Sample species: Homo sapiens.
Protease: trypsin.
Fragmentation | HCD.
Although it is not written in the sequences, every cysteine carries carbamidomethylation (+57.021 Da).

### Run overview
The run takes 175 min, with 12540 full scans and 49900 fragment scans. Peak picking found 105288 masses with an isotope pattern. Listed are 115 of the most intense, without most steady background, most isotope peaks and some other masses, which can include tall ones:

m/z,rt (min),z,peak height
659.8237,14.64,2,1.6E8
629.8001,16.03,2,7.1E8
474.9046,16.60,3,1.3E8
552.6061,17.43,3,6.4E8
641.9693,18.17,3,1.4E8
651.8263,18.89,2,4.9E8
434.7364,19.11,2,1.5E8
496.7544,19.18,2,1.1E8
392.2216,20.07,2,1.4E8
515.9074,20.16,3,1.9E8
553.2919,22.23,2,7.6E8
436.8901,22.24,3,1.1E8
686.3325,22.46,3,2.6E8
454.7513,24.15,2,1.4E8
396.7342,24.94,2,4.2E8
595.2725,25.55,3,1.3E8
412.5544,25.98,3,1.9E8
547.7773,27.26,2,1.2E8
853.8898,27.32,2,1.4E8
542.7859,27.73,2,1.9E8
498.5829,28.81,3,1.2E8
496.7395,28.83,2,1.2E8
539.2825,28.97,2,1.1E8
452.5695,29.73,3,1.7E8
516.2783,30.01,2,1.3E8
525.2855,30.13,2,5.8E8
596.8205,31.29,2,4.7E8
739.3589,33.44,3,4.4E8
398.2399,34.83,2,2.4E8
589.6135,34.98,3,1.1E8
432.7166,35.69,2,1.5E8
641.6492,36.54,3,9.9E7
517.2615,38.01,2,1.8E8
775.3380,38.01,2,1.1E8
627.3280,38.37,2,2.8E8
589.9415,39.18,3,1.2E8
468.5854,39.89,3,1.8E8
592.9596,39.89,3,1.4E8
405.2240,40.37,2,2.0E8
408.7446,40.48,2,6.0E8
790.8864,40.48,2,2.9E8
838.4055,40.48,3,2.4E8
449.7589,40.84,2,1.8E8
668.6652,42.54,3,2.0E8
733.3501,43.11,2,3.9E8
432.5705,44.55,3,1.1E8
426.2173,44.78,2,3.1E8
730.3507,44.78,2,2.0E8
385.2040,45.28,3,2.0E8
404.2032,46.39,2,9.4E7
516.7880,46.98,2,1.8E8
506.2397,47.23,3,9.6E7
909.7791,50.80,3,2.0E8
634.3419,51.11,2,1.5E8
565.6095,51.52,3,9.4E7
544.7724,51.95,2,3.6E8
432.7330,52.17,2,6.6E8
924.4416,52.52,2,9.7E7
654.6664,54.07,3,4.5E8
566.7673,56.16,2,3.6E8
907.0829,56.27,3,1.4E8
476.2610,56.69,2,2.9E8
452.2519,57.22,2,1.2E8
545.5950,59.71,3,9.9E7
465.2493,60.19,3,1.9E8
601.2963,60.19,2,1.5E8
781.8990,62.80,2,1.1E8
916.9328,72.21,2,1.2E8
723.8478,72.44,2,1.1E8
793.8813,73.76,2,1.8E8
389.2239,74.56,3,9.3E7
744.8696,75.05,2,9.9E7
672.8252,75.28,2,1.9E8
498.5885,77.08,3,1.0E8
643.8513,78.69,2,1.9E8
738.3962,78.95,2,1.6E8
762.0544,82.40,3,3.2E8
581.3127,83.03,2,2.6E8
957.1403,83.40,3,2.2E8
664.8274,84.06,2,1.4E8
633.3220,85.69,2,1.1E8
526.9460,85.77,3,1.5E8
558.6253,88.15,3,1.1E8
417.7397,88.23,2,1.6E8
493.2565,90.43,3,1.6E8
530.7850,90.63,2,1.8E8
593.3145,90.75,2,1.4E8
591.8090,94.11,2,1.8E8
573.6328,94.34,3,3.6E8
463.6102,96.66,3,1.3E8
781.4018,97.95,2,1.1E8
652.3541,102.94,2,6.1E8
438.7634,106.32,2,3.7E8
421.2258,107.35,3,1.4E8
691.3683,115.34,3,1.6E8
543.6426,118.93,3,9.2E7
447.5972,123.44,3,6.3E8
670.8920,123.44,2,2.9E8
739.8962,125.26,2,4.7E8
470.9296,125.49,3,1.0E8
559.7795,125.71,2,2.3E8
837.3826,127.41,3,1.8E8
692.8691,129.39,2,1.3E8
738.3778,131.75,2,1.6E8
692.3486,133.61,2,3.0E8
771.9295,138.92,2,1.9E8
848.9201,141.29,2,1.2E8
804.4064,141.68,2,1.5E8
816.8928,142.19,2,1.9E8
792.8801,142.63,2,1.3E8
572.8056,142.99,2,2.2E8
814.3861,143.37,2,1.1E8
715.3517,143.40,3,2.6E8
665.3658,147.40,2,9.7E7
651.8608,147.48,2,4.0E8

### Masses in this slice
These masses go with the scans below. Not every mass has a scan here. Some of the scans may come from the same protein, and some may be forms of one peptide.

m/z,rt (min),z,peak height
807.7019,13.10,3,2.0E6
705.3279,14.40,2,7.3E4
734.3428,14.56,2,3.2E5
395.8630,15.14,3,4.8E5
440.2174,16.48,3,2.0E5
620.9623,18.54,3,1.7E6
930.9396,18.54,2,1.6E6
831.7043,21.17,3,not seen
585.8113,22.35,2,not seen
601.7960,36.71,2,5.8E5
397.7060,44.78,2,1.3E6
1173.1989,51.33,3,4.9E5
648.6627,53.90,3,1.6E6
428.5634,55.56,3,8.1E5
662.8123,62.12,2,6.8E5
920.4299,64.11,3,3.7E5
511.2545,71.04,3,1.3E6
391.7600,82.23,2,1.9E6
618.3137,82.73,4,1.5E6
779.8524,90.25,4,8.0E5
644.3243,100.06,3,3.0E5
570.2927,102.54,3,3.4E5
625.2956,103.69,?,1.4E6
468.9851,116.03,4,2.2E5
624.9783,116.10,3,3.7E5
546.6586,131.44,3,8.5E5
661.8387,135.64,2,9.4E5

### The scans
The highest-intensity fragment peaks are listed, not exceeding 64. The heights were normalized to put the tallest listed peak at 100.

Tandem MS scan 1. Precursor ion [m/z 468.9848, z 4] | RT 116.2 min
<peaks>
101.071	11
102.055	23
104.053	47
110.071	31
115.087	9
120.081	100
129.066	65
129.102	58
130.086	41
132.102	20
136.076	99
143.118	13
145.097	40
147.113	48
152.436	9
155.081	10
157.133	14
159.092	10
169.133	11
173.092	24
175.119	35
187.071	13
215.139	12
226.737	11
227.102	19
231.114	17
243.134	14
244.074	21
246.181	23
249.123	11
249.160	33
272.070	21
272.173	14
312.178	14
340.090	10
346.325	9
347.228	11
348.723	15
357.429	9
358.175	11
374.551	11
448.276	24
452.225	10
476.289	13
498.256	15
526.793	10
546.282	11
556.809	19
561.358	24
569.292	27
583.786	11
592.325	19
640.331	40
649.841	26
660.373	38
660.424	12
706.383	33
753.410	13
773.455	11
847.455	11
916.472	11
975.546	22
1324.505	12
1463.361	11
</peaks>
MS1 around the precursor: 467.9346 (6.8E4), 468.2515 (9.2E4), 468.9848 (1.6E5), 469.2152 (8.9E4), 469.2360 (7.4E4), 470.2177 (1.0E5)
Peak annotations: 147.113 = y1 +K; 246.181 = y2 +V; 476.289 = y4 +MV; 847.455 = y7 +ELE; 975.546 = y8 +K; 556.809 = y9++ +H; 592.325 = y10++ +A; 649.841 = y11++ +D; 706.383 = y12++ +L; 129.102 = y1-H2O; 130.086 = y1-NH3; 272.070 = b2-H2O; 102.055 = a1; 452.225 = DAHK internal; 104.053 = imm(M); 110.071 = imm(H)
Rank 1: ECTALDAHKELEMVVK, confident
Protein: Ephexin-1 (NGEF, Q8N5V2)
Another precursor seems to contribute: MGDADYLAAWHR, charge 3, m/z 469.22; its peaks: 175.119 = y1; 312.178 = y2; 498.256 = y3; 569.292 = y4; 640.331 = y5; 753.410 = y6; 916.472 = y7

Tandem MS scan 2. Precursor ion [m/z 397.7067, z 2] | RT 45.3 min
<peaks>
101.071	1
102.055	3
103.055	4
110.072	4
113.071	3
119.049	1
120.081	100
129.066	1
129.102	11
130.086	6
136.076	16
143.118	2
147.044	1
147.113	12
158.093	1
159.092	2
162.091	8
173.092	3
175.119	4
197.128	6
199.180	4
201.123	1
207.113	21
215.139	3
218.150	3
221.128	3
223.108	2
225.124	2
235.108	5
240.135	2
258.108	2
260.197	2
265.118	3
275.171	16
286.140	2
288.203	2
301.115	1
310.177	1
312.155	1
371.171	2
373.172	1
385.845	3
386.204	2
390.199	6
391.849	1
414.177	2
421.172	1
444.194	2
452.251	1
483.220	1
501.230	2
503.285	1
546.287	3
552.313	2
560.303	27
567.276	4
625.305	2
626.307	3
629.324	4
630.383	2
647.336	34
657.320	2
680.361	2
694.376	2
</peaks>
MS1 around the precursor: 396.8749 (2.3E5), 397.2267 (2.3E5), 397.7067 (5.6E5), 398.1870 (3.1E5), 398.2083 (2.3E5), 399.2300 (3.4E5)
Peak annotations: 147.113 = y1 +K; 218.150 = y2 +A; 275.171 = y3 +G; 390.199 = y4 +D; 503.285 = y5 +L; 560.303 = y6 +G; 647.336 = y7 +S; 235.108 = b2 +FS; 129.102 = y1-H2O; 130.086 = y1-NH3; 201.123 = y2-NH3; 373.172 = y4-NH3; 629.324 = y7-H2O; 207.113 = a2; 101.071 = GA-CO internal; 129.066 = GA internal; 286.140 = GLD internal; 120.081 = imm(F)
Rank 1: FSGLDGAK, confident
Protein: Collagen alpha-1(I) chain (COL1A1, P02452)

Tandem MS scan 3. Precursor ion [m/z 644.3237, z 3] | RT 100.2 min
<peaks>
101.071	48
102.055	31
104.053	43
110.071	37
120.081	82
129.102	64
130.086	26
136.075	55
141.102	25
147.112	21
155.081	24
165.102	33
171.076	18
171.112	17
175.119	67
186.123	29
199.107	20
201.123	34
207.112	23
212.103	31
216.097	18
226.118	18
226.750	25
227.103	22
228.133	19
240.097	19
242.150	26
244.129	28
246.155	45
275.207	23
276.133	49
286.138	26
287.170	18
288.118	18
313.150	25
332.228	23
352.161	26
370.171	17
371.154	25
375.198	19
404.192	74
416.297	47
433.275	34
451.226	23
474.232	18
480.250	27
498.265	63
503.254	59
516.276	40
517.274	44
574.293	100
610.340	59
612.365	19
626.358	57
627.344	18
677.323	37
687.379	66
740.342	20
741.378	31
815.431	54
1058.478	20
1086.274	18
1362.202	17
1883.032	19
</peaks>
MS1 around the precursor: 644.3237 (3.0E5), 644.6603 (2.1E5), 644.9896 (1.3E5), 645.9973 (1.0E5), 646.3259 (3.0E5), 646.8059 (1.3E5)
Peak annotations: 175.119 = y1 +R; 246.155 = y2 +A; 375.198 = y3 +E; 503.254 = y4 +Q; 574.293 = y5 +A; 687.379 = y6 +L; 815.431 = y7 +Q; 276.133 = b2 +FQ; 404.192 = b3 +Q; 517.274 = b4 +I; 371.154 = PASD internal; 101.071 = imm(Q); 102.055 = imm(E); 120.081 = imm(F)
Rank 1: FQQIPASDTQQLAQEAR, confident
Protein: Regulator of G-protein signaling 14 (RGS14, O43566)

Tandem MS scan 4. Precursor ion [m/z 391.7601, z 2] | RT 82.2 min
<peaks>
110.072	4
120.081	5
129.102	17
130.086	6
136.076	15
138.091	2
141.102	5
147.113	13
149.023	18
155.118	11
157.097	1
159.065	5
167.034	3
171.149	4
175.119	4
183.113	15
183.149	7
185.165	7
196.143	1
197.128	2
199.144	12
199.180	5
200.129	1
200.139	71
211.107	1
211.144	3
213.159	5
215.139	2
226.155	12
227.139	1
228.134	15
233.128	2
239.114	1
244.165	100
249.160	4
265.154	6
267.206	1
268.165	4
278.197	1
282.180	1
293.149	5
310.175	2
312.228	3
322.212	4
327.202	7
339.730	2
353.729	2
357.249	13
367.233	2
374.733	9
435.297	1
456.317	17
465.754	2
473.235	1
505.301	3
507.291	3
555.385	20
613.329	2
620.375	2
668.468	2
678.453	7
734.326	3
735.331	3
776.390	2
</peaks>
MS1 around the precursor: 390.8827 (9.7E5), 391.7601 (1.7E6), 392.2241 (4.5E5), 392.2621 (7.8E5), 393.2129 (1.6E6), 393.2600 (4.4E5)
Peak annotations: 147.113 = y1 +K; 244.165 = y2 +P; 357.249 = y3 +I; 456.317 = y4 +V; 555.385 = y5 +V; 278.197 = y5++; 668.468 = y6 +L; 228.134 = b2 +NL; 327.202 = b3 +V; 129.102 = y1-H2O; 130.086 = y1-NH3; 226.155 = y2-H2O; 227.139 = y2-NH3; 211.107 = b2-NH3; 310.175 = b3-NH3; 200.139 = a2; 171.149 = VV-CO internal; 183.149 = IP-CO internal; 185.165 = LV-CO internal; 199.144 = VV internal; 211.144 = IP internal; 213.159 = LV internal; 312.228 = LVV internal
Rank 1: NLVVIPK, confident
Protein: Aldo-keto reductase family 1 member B1 (AKR1B1, P15121)

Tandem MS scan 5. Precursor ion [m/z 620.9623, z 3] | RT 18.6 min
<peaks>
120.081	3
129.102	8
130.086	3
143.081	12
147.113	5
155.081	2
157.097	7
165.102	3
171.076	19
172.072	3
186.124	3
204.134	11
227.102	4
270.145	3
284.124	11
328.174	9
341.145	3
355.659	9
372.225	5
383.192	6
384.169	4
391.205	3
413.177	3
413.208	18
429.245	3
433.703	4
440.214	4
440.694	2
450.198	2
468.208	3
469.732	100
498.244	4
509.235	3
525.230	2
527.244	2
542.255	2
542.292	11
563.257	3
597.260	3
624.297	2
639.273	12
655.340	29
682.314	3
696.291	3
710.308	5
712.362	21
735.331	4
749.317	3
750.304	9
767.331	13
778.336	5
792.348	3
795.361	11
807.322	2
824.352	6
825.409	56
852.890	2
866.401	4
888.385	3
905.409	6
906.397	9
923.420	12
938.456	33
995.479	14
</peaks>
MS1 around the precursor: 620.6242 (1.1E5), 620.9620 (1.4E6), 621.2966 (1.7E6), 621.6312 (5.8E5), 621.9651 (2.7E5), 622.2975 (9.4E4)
Peak annotations: 147.113 = y1 +K; 204.134 = y2 +G; 372.225 = y4 +PA; 429.245 = y5 +G; 542.292 = y6 +P[+15.9949]; 655.340 = y7 +P[+15.9949]; 328.174 = y7++; 712.362 = y8 +G; 825.409 = y9 +P[+15.9949]; 413.208 = y9++; 938.456 = y10 +P[+15.9949]; 469.732 = y10++; 995.479 = y11 +G; 498.244 = y11++; 852.890 = y19++; 157.097 = b2 +VG; 270.145 = b3 +P[+15.9949]; 383.192 = b4 +P[+15.9949]; 440.214 = b5 +G; 624.297 = b7 +PS; 795.361 = b9 +GN; 866.401 = b10 +A; 923.420 = b11 +G; 130.086 = y1-NH3; 186.124 = y2-H2O; 778.336 = b9-NH3; 905.409 = b11-H2O; 906.397 = b11-NH3; 129.102 = a2; 143.081 = GP[+15.9949]-CO internal; 155.081 = GP internal; 171.076 = GP[+15.9949] internal; 172.072 = GN internal; 227.102 = P[+15.9949]P[+15.9949] internal; 284.124 = GP[+15.9949]P[+15.9949] internal; 341.145 = GP[+15.9949]P[+15.9949]G internal; 468.208 = P[+15.9949]P[+15.9949]GPS internal; 509.235 = P[+15.9949]P[+15.9949]GPAG internal; 525.230 = P[+15.9949]P[+15.9949]GPSG internal
Rank 1: VGP[+15.9949]P[+15.9949]GPSGNAGP[+15.9949]P[+15.9949]GP[+15.9949]P[+15.9949]GPAGK, probable
Protein: Collagen alpha-1(I) chain (COL1A1, P02452)

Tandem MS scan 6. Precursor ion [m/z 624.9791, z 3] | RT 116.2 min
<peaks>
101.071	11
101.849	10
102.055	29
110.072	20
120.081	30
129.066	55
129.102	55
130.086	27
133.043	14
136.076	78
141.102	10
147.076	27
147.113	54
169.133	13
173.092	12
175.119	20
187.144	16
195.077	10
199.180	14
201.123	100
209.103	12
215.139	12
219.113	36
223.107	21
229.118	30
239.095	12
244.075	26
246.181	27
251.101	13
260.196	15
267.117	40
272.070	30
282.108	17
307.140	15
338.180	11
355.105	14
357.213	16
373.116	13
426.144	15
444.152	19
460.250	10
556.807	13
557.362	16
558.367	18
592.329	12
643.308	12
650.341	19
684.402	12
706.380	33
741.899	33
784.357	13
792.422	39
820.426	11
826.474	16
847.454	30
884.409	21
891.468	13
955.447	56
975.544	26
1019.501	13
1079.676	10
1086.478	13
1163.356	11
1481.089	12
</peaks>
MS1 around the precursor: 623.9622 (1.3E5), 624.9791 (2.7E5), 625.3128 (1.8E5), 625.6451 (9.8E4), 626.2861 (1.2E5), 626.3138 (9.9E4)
Same neutral mass as scan 1, in a different charge state and at about the same time. The peaks in common include scan 1's y1, y2, y7, y8, y9++, y10++ and y12++.
Peak annotations: 147.113 = y1 +K; 246.181 = y2 +V; 847.454 = y7; 975.544 = y8 +K; 556.807 = y9++ +H; 592.329 = y10++ +A; 706.380 = y12++ +LD; 741.899 = y13++ +A; 792.422 = y14++ +T; 129.102 = y1-H2O; 130.086 = y1-NH3; 272.070 = b2-H2O; 373.116 = b3-H2O; 444.152 = b4-H2O; 102.055 = a1; 110.072 = imm(H); 133.043 = imm(C(cam))
Rank 1: ECTALDAHKELEMVVK, confident
Protein: Ephexin-1 (NGEF, Q8N5V2)

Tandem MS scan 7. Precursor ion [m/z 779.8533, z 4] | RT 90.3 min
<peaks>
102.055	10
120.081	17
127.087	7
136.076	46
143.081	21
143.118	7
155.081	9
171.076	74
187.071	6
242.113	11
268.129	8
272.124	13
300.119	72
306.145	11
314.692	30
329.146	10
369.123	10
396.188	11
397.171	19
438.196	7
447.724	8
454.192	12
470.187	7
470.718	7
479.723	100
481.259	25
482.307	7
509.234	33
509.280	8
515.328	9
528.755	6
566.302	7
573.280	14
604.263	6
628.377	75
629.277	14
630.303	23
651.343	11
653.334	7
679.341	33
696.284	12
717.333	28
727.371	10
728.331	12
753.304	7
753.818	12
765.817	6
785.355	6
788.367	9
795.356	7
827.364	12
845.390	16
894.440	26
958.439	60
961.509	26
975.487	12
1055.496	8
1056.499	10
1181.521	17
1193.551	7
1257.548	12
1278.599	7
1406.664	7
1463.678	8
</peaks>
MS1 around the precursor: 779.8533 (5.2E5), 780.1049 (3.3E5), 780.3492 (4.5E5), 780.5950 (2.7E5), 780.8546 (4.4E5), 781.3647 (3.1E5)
Peak annotations: 573.280 = y5; 630.303 = y6 +G; 717.333 = y7 +S; 788.367 = y8 +A; 845.390 = y9 +G; 958.439 = y10 +P[+15.9949]; 479.723 = y10++; 1257.548 = y13 +P[+15.9949]GE; 629.277 = y13++; 827.364 = y17++; 679.341 = b8; 1278.599 = b14; 1406.664 = b15 +Q; 1463.678 = b16 +G; 509.280 = y5-CH4SO; 566.302 = y6-CH4SO; 653.334 = y7-CH4SO; 894.440 = y10-CH4SO; 447.724 = y10-CH4SO++; 470.718 = y10-H2O++; 1193.551 = y13-CH4SO; 795.356 = y17-CH4SO++; 1056.499 = b12-H2O; 143.118 = a2; 651.343 = a8; 242.113 = P[+15.9949]GA internal; 268.129 = P[+15.9949]GP internal; 300.119 = P[+15.9949]GE internal; 329.146 = P[+15.9949]GAS internal; 396.188 = P[+15.9949]GPQ internal; 397.171 = PP[+15.9949]GE internal; 438.196 = P[+15.9949]GPP[+15.9949]G internal; 470.187 = P[+15.9949]GEP[+15.9949]G internal; 509.234 = P[+15.9949]GPP[+15.9949]GA internal; 102.055 = imm(E); 120.081 = imm(F)
Rank 1: GLP[+15.9949]GPP[+15.9949]GAP[+15.9949]GPQGFQGPP[+15.9949]GEP[+15.9949]GEP[+15.9949]GASGPM[+15.9949]GPR, unlikely / GLP[+15.9949]GPP[+15.9949]GAP[+15.9949]GPQGFQGPP[+15.9949]GEP[+15.9949]GEP[+15.9949]GASGP[+15.9949]MGPR, unlikely / GLP[+15.9949]GPP[+15.9949]GAP[+15.9949]GPQGFQGPP[+15.9949]GEP[+15.9949]GEP[+15.9949]GASGPMGP[+15.9949]R, unlikely
Too few site-determining ions to place the modification firmly.
Protein: Collagen alpha-1(I) chain (COL1A1, P02452), if the peptide is right

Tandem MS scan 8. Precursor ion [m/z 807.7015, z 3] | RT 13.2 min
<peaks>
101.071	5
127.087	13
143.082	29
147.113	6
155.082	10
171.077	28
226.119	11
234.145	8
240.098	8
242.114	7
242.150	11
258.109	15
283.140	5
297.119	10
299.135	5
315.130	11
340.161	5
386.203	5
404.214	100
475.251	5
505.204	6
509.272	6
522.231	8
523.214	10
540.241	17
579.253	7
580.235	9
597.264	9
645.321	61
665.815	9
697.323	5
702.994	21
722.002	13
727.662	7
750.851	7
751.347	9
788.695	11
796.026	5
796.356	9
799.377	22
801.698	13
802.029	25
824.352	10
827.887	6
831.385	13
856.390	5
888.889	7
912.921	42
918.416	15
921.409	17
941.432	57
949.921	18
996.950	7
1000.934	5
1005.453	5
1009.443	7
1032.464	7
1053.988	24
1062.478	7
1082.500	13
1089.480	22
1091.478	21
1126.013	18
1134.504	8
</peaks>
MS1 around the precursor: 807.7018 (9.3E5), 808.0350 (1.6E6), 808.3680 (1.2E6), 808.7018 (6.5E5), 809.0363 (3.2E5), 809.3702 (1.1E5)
Peak annotations: 147.113 = y1 +K; 234.145 = y2 +S; 404.214 = y4 +P[+15.9949]G; 475.251 = y5 +A; 645.321 = y7 +P[+15.9949]G; 831.385 = y9 +GE; 918.416 = y10 +S; 1032.464 = y11 +N; 1089.480 = y12 +G; 665.815 = y14++ +P[+15.9949]K; 750.851 = y16++ +P[+15.9949]G; 799.377 = y17++ +P; 827.887 = y18++ +G; 856.390 = y19++ +G; 912.921 = y20++ +P[+15.9949]; 941.432 = y21++ +G; 1005.453 = y22++ +Q; 1053.988 = y23++ +P; 1082.500 = y24++ +G; 722.002 = y24+++; 1126.013 = y25++ +S; 788.695 = y26+++ +P[+15.9949]; 171.077 = b2 +GP[+15.9949]; 258.109 = b3 +S; 315.130 = b4 +G; 540.241 = b6 +PQ; 597.264 = b7 +G; 824.352 = b10 +P[+15.9949]GG; 921.409 = b11 +P; 1091.478 = b13 +P[+15.9949]G; 888.889 = b20++; 1009.443 = b23++ +P[+15.9949]GA; 386.203 = y4-H2O; 996.950 = y22-NH3++; 240.098 = b3-H2O; 297.119 = b4-H2O; 522.231 = b6-H2O; 523.214 = b6-NH3; 579.253 = b7-H2O; 580.235 = b7-NH3; 1000.934 = b23-NH3++; 143.082 = a2; 796.356 = a10; 801.698 = prec-H2O+++; 802.029 = prec-NH3+++; 127.087 = GP-CO internal; 155.082 = GP internal; 226.119 = PQ internal; 242.114 = SGP internal; 242.150 = P[+15.9949]K internal; 283.140 = GPQ internal; 299.135 = QGP[+15.9949] internal; 340.161 = GPQG internal; 509.272 = PP[+15.9949]GP[+15.9949]K internal; 101.071 = imm(Q); 751.347 = y16++ isotope
Rank 1: GP[+15.9949]SGPQGP[+15.9949]GGPP[+15.9949]GP[+15.9949]KGNSGEP[+15.9949]GAP[+15.9949]GSK, likely
Protein: Collagen alpha-1(I) chain (COL1A1, P02452), if the peptide is right

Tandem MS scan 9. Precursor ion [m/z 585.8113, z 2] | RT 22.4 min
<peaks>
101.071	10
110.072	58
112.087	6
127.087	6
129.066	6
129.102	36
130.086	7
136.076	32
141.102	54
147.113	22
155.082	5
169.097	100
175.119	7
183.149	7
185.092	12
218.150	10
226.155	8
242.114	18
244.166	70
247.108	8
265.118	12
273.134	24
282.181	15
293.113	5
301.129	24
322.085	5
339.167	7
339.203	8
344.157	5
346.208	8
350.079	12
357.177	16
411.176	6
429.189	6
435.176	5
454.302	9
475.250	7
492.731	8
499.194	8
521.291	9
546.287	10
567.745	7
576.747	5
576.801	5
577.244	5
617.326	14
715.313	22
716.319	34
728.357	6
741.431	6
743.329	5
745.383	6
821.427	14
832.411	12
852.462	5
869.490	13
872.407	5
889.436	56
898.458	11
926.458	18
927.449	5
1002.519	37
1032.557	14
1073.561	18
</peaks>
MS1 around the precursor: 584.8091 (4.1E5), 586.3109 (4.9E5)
Peak annotations: 147.113 = y1 +K; 218.150 = y2 +A; 346.208 = y3 +Q; 475.250 = y4 +E; 546.287 = y5 +A; 617.326 = y6 +A; 745.383 = y7 +Q; 832.411 = y8 +S; 889.436 = y9 +G; 1002.519 = y10 +I; 1073.561 = y11 +A; 169.097 = b2 +PA; 282.181 = b3 +I; 339.203 = b4 +G; 129.102 = y1-H2O; 130.086 = y1-NH3; 728.357 = y7-NH3; 872.407 = y9-NH3; 141.102 = a2; 576.801 = prec-H2O++; 344.157 = GSQA internal; 101.071 = imm(Q)
Rank 1: PAIGSQAAEQAK, confident
Protein: Signal transducing adapter molecule 1 (STAM, Q92783)

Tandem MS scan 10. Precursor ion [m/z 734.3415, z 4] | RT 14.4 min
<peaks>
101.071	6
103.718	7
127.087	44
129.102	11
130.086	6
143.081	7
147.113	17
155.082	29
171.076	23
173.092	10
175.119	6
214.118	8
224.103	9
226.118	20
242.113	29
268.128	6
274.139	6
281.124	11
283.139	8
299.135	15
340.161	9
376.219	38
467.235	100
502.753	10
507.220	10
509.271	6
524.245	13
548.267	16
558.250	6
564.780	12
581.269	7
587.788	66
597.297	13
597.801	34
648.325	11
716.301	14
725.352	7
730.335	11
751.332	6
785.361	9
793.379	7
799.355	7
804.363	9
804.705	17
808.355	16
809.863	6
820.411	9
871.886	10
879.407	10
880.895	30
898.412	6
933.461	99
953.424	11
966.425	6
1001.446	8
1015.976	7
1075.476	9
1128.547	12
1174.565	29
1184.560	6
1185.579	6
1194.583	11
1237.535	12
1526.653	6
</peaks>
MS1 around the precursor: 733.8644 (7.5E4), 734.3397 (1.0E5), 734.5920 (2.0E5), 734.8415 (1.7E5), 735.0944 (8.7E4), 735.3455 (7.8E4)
Peak annotations: 147.113 = y1 +K; 376.219 = y4 +TGA; 548.267 = y6 +GD; 820.411 = y9 +GSK; 274.139 = y9+++; 933.461 = y10 +P[+15.9949]; 467.235 = y10++; 502.753 = y11++ +A; 1174.565 = y13 +P[+15.9949]G; 587.788 = y13++; 809.863 = y18++; 785.361 = y26+++; 804.363 = y27+++ +G; 879.407 = y29+++ +PQ; 898.412 = y30+++ +G; 155.082 = b2 +GP; 242.113 = b3 +S; 299.135 = b4 +G; 524.245 = b6 +PQ; 581.269 = b7 +G; 751.332 = b9 +P[+15.9949]G; 808.355 = b10 +G; 1075.476 = b13 +PP[+15.9949]G; 880.895 = b20++; 1001.446 = b23++ +P[+15.9949]GA; 129.102 = y1-H2O; 130.086 = y1-NH3; 224.103 = b3-H2O; 281.124 = b4-H2O; 507.220 = b6-NH3; 871.886 = b20-H2O++; 127.087 = a2; 214.118 = a3; 143.081 = GP[+15.9949]-CO internal; 171.076 = GP[+15.9949] internal; 226.118 = PQ internal; 268.128 = GPP[+15.9949] internal; 283.139 = GPQ internal; 340.161 = GPQG internal; 509.271 = PP[+15.9949]GP[+15.9949]K internal; 558.250 = P[+15.9949]GSKGD internal; 101.071 = imm(Q); 804.705 = y27+++ isotope
Rank 1: GPSGPQGP[+15.9949]GGPP[+15.9949]GP[+15.9949]KGNSGEP[+15.9949]GAP[+15.9949]GSKGDTGAK, possible / GPSGPQGP[+15.9949]GGP[+15.9949]P[+15.9949]GPKGNSGEP[+15.9949]GAP[+15.9949]GSKGDTGAK, unlikely
Too few site-determining ions to place the modification firmly.
Protein: Collagen alpha-1(I) chain (COL1A1, P02452), if the peptide is right

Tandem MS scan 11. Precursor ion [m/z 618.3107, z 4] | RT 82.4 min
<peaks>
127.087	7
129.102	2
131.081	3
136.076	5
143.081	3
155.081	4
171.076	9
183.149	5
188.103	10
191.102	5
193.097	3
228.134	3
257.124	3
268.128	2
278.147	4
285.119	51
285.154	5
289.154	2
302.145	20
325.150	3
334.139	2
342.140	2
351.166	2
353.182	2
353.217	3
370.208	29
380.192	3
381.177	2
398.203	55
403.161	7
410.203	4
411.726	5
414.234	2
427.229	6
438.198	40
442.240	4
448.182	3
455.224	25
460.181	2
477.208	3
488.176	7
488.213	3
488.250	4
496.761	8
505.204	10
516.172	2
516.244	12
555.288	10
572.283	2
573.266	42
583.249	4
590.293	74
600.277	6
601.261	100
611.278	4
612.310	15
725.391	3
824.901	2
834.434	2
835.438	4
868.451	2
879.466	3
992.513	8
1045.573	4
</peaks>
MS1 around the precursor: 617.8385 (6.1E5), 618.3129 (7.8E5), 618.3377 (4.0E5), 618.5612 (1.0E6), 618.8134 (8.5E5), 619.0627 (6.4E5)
Peak annotations: 442.240 = y4; 555.288 = y5 +P[+15.9949]; 278.147 = y5++; 612.310 = y6 +G; 725.391 = y7 +I; 411.726 = y8++ +P; 879.466 = y9 +G; 992.513 = y10 +P[+15.9949]; 496.761 = y10++; 155.081 = b2 +GP; 268.128 = b3 +P[+15.9949]; 325.150 = b4 +G; 611.278 = b8; 455.224 = b11++ +P[+15.9949]GK; 824.901 = b19++; 488.250 = y10-NH3++; 127.087 = a2
Rank 1: GPP[+15.9949]GSAGAP[+15.9949]GKDGLNGLP[+15.9949]GPIGP[+15.9949]P[+15.9949]GPR, unlikely / GP[+15.9949]PGSAGAP[+15.9949]GKDGLNGLP[+15.9949]GPIGP[+15.9949]P[+15.9949]GPR, unlikely
Too few site-determining ions to place the modification firmly.
Protein: Collagen alpha-1(I) chain (COL1A1, P02452), if the peptide is right

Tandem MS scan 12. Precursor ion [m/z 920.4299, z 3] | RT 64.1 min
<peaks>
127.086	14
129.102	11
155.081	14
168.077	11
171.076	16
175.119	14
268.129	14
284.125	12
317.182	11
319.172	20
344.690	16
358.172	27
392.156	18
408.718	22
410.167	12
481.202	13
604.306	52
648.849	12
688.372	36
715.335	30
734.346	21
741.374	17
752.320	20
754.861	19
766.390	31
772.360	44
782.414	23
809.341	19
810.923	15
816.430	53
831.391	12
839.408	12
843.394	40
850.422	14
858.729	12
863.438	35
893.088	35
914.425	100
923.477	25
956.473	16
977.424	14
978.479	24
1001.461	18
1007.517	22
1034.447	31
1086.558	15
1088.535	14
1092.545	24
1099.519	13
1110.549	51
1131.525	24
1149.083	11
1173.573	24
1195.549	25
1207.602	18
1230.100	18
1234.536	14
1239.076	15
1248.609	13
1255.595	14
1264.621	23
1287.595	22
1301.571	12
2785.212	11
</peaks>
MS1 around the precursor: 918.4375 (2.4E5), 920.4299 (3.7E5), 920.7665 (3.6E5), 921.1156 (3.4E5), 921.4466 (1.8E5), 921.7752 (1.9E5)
Peak annotations: 175.119 = y1 +R; 319.172 = y3 +SG; 715.335 = y7; 358.172 = y7++; 772.360 = y8 +G; 843.394 = y9 +A; 956.473 = y10 +L; 1110.549 = y12 +PG; 1207.602 = y13 +P; 604.306 = y13++; 1264.621 = y14 +G; 754.861 = y16++ +PM[+15.9949]; 1131.525 = y24++; 1195.549 = y26++ +GA; 1239.076 = y27++ +S; 1287.595 = y28++ +P; 1092.545 = y12-H2O; 831.391 = y18-NH3++; 1255.595 = y28-CH4SO++; 168.077 = b2-H2O; 410.167 = b5-NH3; 481.202 = b6-NH3; 1234.536 = b14-NH3; 914.425 = prec-H2O+++; 127.086 = GP-CO internal; 155.081 = GP internal; 171.076 = P[+15.9949]G internal; 268.129 = GPP[+15.9949] internal
Rank 1: QGPSGASGERGPP[+15.9949]GPM[+15.9949]GPPGLAGPP[+15.9949]GESGR, unlikely / QGPSGASGERGPP[+15.9949]GP[+15.9949]MGPPGLAGPP[+15.9949]GESGR, unlikely
Too few site-determining ions to place the modification firmly.
Protein: Collagen alpha-1(I) chain (COL1A1, P02452), if the peptide is right

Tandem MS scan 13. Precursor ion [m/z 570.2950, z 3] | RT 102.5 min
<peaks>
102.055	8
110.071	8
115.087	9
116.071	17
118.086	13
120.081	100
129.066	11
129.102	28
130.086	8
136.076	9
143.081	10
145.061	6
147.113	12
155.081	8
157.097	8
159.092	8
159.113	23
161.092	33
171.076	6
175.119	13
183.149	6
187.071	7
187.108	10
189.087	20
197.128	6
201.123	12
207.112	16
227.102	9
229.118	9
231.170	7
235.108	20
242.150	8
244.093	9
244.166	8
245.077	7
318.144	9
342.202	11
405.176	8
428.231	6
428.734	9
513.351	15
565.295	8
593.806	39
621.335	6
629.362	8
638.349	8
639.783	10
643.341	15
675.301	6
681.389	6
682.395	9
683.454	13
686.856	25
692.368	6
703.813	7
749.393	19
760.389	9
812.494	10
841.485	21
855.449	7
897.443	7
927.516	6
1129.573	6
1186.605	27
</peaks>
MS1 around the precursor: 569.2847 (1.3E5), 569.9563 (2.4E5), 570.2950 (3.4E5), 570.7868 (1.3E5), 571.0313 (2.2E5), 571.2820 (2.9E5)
Peak annotations: 147.113 = y1 +K; 513.351 = y4 +PIR; 683.454 = y6 +LG; 812.494 = y7 +E; 927.516 = y8 +D; 1129.573 = y10 +SD; 565.295 = y10++; 1186.605 = y11 +G; 593.806 = y11++; 643.341 = y12++ +V; 686.856 = y13++ +S; 760.389 = y14++ +F; 189.087 = b2 +TS; 129.102 = y1-H2O; 130.086 = y1-NH3; 171.076 = b2-H2O; 318.144 = b3-H2O; 405.176 = b4-H2O; 161.092 = a2; 145.061 = GS internal; 155.081 = GP internal; 157.097 = VG internal; 159.113 = SV-CO internal; 187.108 = SV internal; 207.112 = SF-CO internal; 235.108 = SF internal; 245.077 = DE internal; 102.055 = imm(E); 120.081 = imm(F)
Rank 1: TSFSVGSDDELGPIRK with an M+1 precursor, probable
Protein: Rho GTPase-activating protein 35 (ARHGAP35, Q9NRY4)

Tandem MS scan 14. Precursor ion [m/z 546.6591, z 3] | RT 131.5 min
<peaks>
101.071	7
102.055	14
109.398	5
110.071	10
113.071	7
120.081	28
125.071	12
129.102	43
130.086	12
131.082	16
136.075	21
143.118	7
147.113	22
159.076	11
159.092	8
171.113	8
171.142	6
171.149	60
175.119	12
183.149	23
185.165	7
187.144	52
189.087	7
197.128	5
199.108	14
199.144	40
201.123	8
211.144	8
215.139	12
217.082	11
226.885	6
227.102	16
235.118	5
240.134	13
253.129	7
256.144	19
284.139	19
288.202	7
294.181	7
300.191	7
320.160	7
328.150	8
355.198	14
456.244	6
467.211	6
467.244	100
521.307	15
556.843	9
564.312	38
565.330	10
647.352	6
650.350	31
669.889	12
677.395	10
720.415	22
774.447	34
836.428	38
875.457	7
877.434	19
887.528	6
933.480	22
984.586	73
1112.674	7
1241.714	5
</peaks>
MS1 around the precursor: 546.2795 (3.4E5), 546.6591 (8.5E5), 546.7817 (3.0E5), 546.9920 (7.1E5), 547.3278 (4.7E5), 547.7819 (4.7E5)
Peak annotations: 175.119 = y1 +R; 564.312 = y4 +FIE; 677.395 = y5 +I; 774.447 = y6 +P; 887.528 = y7 +I; 984.586 = y8 +P; 1112.674 = y9 +K; 556.843 = y9++; 1241.714 = y10 +E; 669.889 = y11++ +P; 720.415 = y12++ +T; 199.144 = b2 +VV; 300.191 = b3 +T; 171.149 = a2; 328.150 = TPE internal; 355.198 = PEK internal; 456.244 = TPEK internal; 565.330 = PEKPI internal; 102.055 = imm(E); 120.081 = imm(F)
Rank 1: VVTPEKPIPIFIER, confident
Protein: Rho GTPase-activating protein 35 (ARHGAP35, Q9NRY4)

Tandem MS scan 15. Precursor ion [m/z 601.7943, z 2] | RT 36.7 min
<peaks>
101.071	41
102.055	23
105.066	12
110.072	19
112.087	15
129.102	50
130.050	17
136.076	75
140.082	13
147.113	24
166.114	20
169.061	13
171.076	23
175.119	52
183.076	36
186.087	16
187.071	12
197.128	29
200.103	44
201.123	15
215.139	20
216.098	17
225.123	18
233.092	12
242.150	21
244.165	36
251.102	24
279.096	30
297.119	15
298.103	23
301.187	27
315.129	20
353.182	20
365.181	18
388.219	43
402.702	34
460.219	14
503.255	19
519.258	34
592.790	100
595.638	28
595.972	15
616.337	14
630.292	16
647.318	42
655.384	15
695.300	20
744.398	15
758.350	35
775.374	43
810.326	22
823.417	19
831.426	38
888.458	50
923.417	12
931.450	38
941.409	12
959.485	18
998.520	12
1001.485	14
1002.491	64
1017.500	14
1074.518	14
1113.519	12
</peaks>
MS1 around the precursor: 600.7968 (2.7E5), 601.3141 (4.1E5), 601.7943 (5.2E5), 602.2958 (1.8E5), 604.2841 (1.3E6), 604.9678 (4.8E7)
Peak annotations: 147.113 = y1 +K; 244.165 = y2 +P; 301.187 = y3 +G; 388.219 = y4 +S; 519.258 = y5 +M; 647.318 = y6 +Q; 775.374 = y7 +Q; 888.458 = y8 +L; 1017.500 = y9 +E; 1074.518 = y10 +G; 186.087 = b2 +QG; 315.129 = b3 +E; 129.102 = y1-H2O; 630.292 = y6-NH3; 758.350 = y7-NH3; 169.061 = b2-NH3; 297.119 = b3-H2O; 298.103 = b3-NH3; 941.409 = b9-H2O; 101.071 = a1; 592.790 = prec-H2O++; 102.055 = imm(E)
Rank 1: QGELQQMSGPK, confident
Protein: Ephexin-1 (NGEF, Q8N5V2)

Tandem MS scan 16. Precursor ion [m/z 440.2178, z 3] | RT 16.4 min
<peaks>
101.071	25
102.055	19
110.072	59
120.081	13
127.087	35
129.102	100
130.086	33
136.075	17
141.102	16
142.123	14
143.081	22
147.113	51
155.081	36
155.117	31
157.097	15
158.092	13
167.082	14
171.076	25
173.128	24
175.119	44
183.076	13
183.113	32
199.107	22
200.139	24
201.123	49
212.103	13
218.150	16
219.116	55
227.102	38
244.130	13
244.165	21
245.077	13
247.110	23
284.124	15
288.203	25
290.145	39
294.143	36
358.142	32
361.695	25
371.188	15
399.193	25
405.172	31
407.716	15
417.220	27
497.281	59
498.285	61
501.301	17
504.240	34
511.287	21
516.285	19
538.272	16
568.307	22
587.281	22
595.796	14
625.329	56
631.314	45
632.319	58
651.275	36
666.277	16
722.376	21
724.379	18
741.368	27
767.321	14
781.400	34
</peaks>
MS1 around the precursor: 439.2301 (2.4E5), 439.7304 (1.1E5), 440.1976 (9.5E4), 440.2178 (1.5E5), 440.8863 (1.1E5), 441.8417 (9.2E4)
Peak annotations: 147.113 = y1 +K; 244.165 = y2 +P; 511.287 = y5 +PP[+15.9949]G; 568.307 = y6 +G; 625.329 = y7 +G; 722.376 = y8 +P; 361.695 = y8++; 631.314 = y14++; 155.081 = b2 +GP; 129.102 = y1-H2O; 130.086 = y1-NH3; 199.107 = y4-NH3++; 127.087 = a2; 212.103 = GPG internal; 101.071 = imm(Q)
Rank 1: GPSGP[+15.9949]QGPGGPP[+15.9949]GPK, unlikely / GP[+15.9949]SGPQGPGGPP[+15.9949]GPK, unlikely / GPSGPQGP[+15.9949]GGPP[+15.9949]GPK, unlikely
Too few site-determining ions to place the modification firmly.
Protein: Collagen alpha-1(I) chain (COL1A1, P02452), if the peptide is right

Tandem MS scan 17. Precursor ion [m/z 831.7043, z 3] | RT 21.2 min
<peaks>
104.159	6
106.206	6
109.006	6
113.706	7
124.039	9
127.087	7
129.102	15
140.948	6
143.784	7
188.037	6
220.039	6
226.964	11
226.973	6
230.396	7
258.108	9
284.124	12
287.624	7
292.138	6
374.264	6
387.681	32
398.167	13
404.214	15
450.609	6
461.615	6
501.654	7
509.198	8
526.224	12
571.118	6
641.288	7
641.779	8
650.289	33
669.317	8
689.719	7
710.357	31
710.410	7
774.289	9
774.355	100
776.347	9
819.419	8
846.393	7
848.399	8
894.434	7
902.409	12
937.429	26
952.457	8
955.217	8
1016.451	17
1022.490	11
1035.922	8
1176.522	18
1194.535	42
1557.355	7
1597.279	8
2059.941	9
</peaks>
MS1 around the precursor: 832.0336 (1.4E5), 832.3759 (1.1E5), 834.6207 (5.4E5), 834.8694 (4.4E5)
Peak annotations: 774.355 = y7; 387.681 = y7++; 902.409 = y9 +GA; 1016.451 = y10 +N; 650.289 = y13++ +PGE; 398.167 = b5; 526.224 = b7 +AG; 937.429 = b11; 1194.535 = b14 +P[+15.9949]GS; 710.357 = y7-CH4SO; 952.457 = y10-CH4SO; 641.288 = y13-H2O++; 641.779 = y13-NH3++; 1176.522 = b14-H2O; 258.108 = P[+15.9949]GS internal; 284.124 = PGE internal
Rank 1: GDAGPAGPKGEP[+15.9949]GSPGENGAP[+15.9949]GQM[+15.9949]GPR, unlikely / GDAGPAGPKGEP[+15.9949]GSPGENGAP[+15.9949]GQMGP[+15.9949]R, unlikely
Too few site-determining ions to place the modification firmly.
Protein: Collagen alpha-1(I) chain (COL1A1, P02452), if the peptide is right

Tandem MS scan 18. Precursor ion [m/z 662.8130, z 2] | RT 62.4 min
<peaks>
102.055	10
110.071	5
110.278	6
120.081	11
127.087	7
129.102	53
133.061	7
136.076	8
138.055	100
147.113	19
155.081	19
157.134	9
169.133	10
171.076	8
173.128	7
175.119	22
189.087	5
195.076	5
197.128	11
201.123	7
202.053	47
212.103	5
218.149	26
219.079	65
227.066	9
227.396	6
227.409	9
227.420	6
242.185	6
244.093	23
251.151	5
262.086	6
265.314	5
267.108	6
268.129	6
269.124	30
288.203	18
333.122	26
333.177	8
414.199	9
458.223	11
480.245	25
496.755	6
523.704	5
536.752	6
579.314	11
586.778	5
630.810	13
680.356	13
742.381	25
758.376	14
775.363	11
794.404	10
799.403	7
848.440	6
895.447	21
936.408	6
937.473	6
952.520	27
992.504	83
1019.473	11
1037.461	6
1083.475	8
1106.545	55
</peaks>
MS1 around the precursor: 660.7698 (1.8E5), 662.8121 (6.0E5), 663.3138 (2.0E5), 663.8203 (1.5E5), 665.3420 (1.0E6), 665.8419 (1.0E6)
Peak annotations: 147.113 = y1 +K; 218.149 = y2 +A; 333.177 = y3 +D; 480.245 = y4 +F; 579.314 = y5 +V; 680.356 = y6 +T; 794.404 = y7 +N; 895.447 = y8 +T; 992.504 = y9 +P; 496.755 = y9++; 1106.545 = y10 +N; 219.079 = b2 +AM[+15.9949]; 333.122 = b3 +N; 129.102 = y1-H2O; 201.123 = y2-NH3; 155.081 = b2-CH4SO; 269.124 = b3-CH4SO; 630.810 = prec-CH4SO++; 414.199 = PTNT internal; 120.081 = imm(F)
Rank 1: AM[+15.9949]NPTNTVFDAK, confident
Protein: Heat shock cognate 71 kDa protein (HSPA8, P11142)

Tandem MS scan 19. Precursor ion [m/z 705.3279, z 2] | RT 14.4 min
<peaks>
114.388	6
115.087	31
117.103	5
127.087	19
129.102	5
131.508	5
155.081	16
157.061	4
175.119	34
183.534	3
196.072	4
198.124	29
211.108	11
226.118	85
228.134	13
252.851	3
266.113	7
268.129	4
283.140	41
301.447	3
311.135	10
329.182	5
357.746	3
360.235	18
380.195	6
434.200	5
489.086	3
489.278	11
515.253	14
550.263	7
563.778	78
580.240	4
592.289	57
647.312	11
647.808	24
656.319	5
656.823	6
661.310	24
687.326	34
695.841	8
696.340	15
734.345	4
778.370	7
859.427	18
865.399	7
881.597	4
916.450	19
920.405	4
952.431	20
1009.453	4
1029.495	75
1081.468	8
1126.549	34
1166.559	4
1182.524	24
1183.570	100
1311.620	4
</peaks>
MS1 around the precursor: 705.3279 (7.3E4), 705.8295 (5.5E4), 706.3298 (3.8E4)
Peak annotations: 175.119 = y1 +R; 434.200 = y4 +GSN[+0.9840]; 778.370 = y8; 865.399 = y9 +S; 952.431 = y10 +S; 1081.468 = y11 +E; 1182.524 = y12 +T; 228.134 = b2 +VQ; 329.182 = b3 +T; 515.253 = y5-H2O; 211.108 = b2-NH3
Rank 1: VQTESSTGSVGSN[+0.9840]R, probable
Protein: Protein pelota homolog (PELO, Q9BRX2)

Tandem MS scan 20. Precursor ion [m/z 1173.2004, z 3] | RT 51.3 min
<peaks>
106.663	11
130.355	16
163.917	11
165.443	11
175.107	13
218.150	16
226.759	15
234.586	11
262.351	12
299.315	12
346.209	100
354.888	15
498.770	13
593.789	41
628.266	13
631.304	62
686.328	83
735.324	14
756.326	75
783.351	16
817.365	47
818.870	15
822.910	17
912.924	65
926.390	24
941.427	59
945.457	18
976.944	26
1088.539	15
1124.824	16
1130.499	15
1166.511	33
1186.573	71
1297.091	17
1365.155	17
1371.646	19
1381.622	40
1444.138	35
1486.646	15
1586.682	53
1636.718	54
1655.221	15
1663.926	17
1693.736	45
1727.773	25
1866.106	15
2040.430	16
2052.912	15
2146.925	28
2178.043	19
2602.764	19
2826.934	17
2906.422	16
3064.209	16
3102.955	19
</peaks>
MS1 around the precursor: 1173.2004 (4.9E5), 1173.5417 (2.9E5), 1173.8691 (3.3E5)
Peak annotations: 218.150 = y2 +AK; 346.209 = y4 +AG; 631.304 = y7 +P[+15.9949]GD; 817.365 = y9 +GE; 945.457 = y10 +K; 1186.573 = y13 +P[+15.9949]GA; 593.789 = y13++; 1371.646 = y15 +GQ; 686.328 = y15++; 1727.773 = y19; 912.924 = y20++ +P; 941.427 = y21++ +G; 976.944 = y22++ +A; 1381.622 = y31++; 756.326 = b8; 926.390 = b10 +P[+15.9949]G; 783.351 = b17++; 1636.718 = b18 +A; 818.870 = b18++; 1693.736 = b19 +G; 2146.925 = b24; 1166.511 = b26++ +GQ; 1444.138 = b32++; 1586.682 = b35++ +P[+15.9949]GD; 735.324 = y16-NH3++; 628.266 = P[+15.9949]GDRGE internal
Rank 1: GAP[+15.9949]GDRGEP[+15.9949]GPP[+15.9949]GPAGFAGPP[+15.9949]GADGQP[+15.9949]GAKGEP[+15.9949]GDAGAK, unlikely
Protein: Collagen alpha-1(I) chain (COL1A1, P02452), if the peptide is right

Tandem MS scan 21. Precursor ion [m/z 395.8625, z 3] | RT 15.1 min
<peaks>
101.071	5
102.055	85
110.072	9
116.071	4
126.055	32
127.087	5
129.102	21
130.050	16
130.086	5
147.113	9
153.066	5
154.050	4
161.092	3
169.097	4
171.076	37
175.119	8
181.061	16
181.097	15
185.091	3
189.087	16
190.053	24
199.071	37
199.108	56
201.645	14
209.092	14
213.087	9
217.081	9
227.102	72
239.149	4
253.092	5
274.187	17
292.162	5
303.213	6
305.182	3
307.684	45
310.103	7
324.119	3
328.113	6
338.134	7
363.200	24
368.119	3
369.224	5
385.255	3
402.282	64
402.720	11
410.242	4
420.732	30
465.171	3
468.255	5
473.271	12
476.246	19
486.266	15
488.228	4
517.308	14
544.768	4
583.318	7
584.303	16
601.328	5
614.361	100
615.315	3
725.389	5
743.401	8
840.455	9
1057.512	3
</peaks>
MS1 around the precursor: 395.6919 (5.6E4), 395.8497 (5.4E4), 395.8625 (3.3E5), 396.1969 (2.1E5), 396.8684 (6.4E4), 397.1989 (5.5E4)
Peak annotations: 147.113 = y1 +K; 303.213 = y2 +R; 402.282 = y3 +V; 201.645 = y3++; 517.308 = y4 +D; 614.361 = y5 +P; 307.684 = y5++; 743.401 = y6 +E; 840.455 = y7 +P; 420.732 = y7++; 217.081 = b2 +ES; 129.102 = y1-H2O; 130.086 = y1-NH3; 385.255 = y3-NH3; 725.389 = y6-H2O; 363.200 = y6-H2O++; 476.246 = y8-H2O++; 199.071 = b2-H2O; 328.113 = b3-H2O; 102.055 = a1; 189.087 = a2; 185.091 = PD-CO internal; 199.108 = EP-CO internal; 209.092 = EP-H2O internal; 213.087 = PD internal; 227.102 = EP internal; 468.255 = PDVR internal
Rank 1: ESEPEPDVRK, confident
Protein: A-kinase anchor protein 10, mitochondrial (AKAP10, O43572)

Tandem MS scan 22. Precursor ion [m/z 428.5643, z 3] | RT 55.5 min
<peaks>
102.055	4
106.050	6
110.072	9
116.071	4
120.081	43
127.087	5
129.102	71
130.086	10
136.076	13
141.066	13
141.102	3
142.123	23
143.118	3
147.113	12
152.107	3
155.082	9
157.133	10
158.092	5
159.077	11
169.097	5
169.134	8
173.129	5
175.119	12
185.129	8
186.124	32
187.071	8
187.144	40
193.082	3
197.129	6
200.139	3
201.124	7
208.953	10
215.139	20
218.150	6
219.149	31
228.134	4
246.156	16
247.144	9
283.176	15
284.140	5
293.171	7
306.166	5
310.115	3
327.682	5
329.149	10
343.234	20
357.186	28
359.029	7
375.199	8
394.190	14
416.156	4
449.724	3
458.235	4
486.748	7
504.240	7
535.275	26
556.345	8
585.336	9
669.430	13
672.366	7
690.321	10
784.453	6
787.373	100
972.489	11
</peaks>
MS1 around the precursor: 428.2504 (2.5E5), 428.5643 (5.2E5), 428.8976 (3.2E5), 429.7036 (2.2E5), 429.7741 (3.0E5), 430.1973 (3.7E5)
Peak annotations: 175.119 = y1 +R; 246.156 = y2 +A; 375.199 = y3 +E; 504.240 = y4 +E; 690.321 = y5 +W; 787.373 = y6 +P; 394.190 = y6++; 458.235 = y7++ +K; 972.489 = y8 +G; 486.748 = y8++; 535.275 = y9++ +P; 215.139 = b2 +IT; 158.092 = y1-NH3; 357.186 = y3-H2O; 449.724 = y7-NH3++; 197.129 = b2-H2O; 187.144 = a2; 283.176 = PGK internal; 102.055 = imm(E)
Rank 1: ITPGKPWEEAR, confident
Protein: Rho GTPase-activating protein 35 (ARHGAP35, Q9NRY4)

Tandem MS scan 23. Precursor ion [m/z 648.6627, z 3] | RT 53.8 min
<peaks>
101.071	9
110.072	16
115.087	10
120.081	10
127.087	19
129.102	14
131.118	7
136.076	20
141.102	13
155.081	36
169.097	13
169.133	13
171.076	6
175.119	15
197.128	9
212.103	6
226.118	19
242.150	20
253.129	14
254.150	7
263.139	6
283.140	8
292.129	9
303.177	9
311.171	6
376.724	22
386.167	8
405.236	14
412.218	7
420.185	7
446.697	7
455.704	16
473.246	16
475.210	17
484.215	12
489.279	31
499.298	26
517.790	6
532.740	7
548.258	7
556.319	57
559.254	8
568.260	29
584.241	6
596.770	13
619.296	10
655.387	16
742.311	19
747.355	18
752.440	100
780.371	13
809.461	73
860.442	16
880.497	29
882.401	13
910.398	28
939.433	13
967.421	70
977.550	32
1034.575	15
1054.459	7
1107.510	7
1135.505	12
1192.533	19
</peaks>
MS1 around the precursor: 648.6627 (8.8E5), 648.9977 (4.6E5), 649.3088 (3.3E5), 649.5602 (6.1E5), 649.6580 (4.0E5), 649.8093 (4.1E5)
Peak annotations: 175.119 = y1 +R; 303.177 = y3 +GA; 499.298 = y5 +PV; 556.319 = y6 +G; 655.387 = y7 +V; 752.440 = y8 +P; 376.724 = y8++; 809.461 = y9 +G; 405.236 = y9++; 880.497 = y10 +A; 977.550 = y11 +P; 489.279 = y11++; 1034.575 = y12 +G; 517.790 = y12++; 584.241 = b6; 742.311 = b8 +TG; 420.185 = b9++ +P; 910.398 = b10 +A; 455.704 = b10++; 967.421 = b11 +G; 484.215 = b11++; 532.740 = b12++ +P; 1135.505 = b13 +A; 568.260 = b13++; 1192.533 = b14 +G; 596.770 = b14++; 446.697 = b10-H2O++; 475.210 = b11-H2O++; 559.254 = b13-H2O++; 882.401 = a10; 1107.510 = a13; 127.087 = GP-CO internal; 141.102 = PA-CO internal; 155.081 = GP internal; 169.097 = PA internal; 169.133 = PV-CO internal; 197.128 = PV internal; 226.118 = GPA internal; 254.150 = GPV internal; 283.140 = GPAG internal; 311.171 = GPVG internal
Rank 1: SGD[-18.0106]RGETGPAGPAGPVGPVGAR, likely / SGDRGE[-18.0106]TGPAGPAGPVGPVGAR, unlikely
Too few site-determining ions to place the modification firmly.
Protein: Collagen alpha-1(I) chain (COL1A1, P02452), if the peptide is right

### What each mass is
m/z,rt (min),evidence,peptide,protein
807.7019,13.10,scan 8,GP[+15.9949]SGPQGP[+15.9949]GGPP[+15.9949]GP[+15.9949]KGNSGEP[+15.9949]GAP[+15.9949]GSK (uncertain),"COL1A1, if the peptide is right"
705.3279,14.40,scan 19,VQTESSTGSVGSN[+0.9840]R,PELO
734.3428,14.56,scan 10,GPSGPQGP[+15.9949]GGPP[+15.9949]GP[+15.9949]KGNSGEP[+15.9949]GAP[+15.9949]GSKGDTGAK (uncertain),"COL1A1, if the peptide is right"
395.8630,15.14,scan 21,ESEPEPDVRK,AKAP10
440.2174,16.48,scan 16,GPSGP[+15.9949]QGPGGPP[+15.9949]GPK (only a guess),"COL1A1, if the peptide is right"
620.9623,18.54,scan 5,VGP[+15.9949]P[+15.9949]GPSGNAGP[+15.9949]P[+15.9949]GP[+15.9949]P[+15.9949]GPAGK,COL1A1
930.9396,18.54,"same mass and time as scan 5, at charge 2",VGP[+15.9949]P[+15.9949]GPSGNAGP[+15.9949]P[+15.9949]GP[+15.9949]P[+15.9949]GPAGK,COL1A1
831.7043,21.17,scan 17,GDAGPAGPKGEP[+15.9949]GSPGENGAP[+15.9949]GQM[+15.9949]GPR (only a guess),"COL1A1, if the peptide is right"
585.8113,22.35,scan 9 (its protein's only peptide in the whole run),PAIGSQAAEQAK,STAM (rests on one peptide)
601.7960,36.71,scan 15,QGELQQMSGPK,NGEF
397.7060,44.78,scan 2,FSGLDGAK,COL1A1
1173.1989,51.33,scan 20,GAP[+15.9949]GDRGEP[+15.9949]GPP[+15.9949]GPAGFAGPP[+15.9949]GADGQP[+15.9949]GAKGEP[+15.9949]GDAGAK (only a guess),"COL1A1, if the peptide is right"
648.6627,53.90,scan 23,SGD[-18.0106]RGETGPAGPAGPVGPVGAR (uncertain),"COL1A1, if the peptide is right"
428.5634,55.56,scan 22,ITPGKPWEEAR,ARHGAP35
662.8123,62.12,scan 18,AM[+15.9949]NPTNTVFDAK,HSPA8
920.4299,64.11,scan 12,QGPSGASGERGPP[+15.9949]GPM[+15.9949]GPPGLAGPP[+15.9949]GESGR (only a guess),"COL1A1, if the peptide is right"
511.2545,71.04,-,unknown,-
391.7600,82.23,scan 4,NLVVIPK,AKR1B1
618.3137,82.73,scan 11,GPP[+15.9949]GSAGAP[+15.9949]GKDGLNGLP[+15.9949]GPIGP[+15.9949]P[+15.9949]GPR (only a guess),"COL1A1, if the peptide is right"
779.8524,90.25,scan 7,GLP[+15.9949]GPP[+15.9949]GAP[+15.9949]GPQGFQGPP[+15.9949]GEP[+15.9949]GEP[+15.9949]GASGPM[+15.9949]GPR (only a guess),"COL1A1, if the peptide is right"
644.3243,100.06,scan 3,FQQIPASDTQQLAQEAR,RGS14
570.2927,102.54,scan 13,TSFSVGSDDELGPIRK with an M+1 precursor,ARHGAP35
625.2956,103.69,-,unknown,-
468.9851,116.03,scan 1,ECTALDAHKELEMVVK,NGEF
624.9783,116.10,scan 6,ECTALDAHKELEMVVK,NGEF
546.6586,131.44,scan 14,VVTPEKPIPIFIER,ARHGAP35
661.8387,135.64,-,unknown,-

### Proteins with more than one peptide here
- Scans 1, 6 and 15: 2 peptides of Ephexin-1 (NGEF, Q8N5V2). These scans cover residues 437-452 and 493-503 of its 710 residues.
- Scans 2 and 5: 2 peptides of Collagen alpha-1(I) chain (COL1A1, P02452). These scans cover residues 270-277 and 883-903 of its 1464 residues. Scans 7, 8, 10, 11, 12, 16, 17, 20 and 23 may belong here too.
- Scans 13, 14 and 22: 3 peptides of Rho GTPase-activating protein 35 (ARHGAP35, Q9NRY4). These scans cover residues 446-456, 1173-1188 and 1254-1267 of its 1499 residues.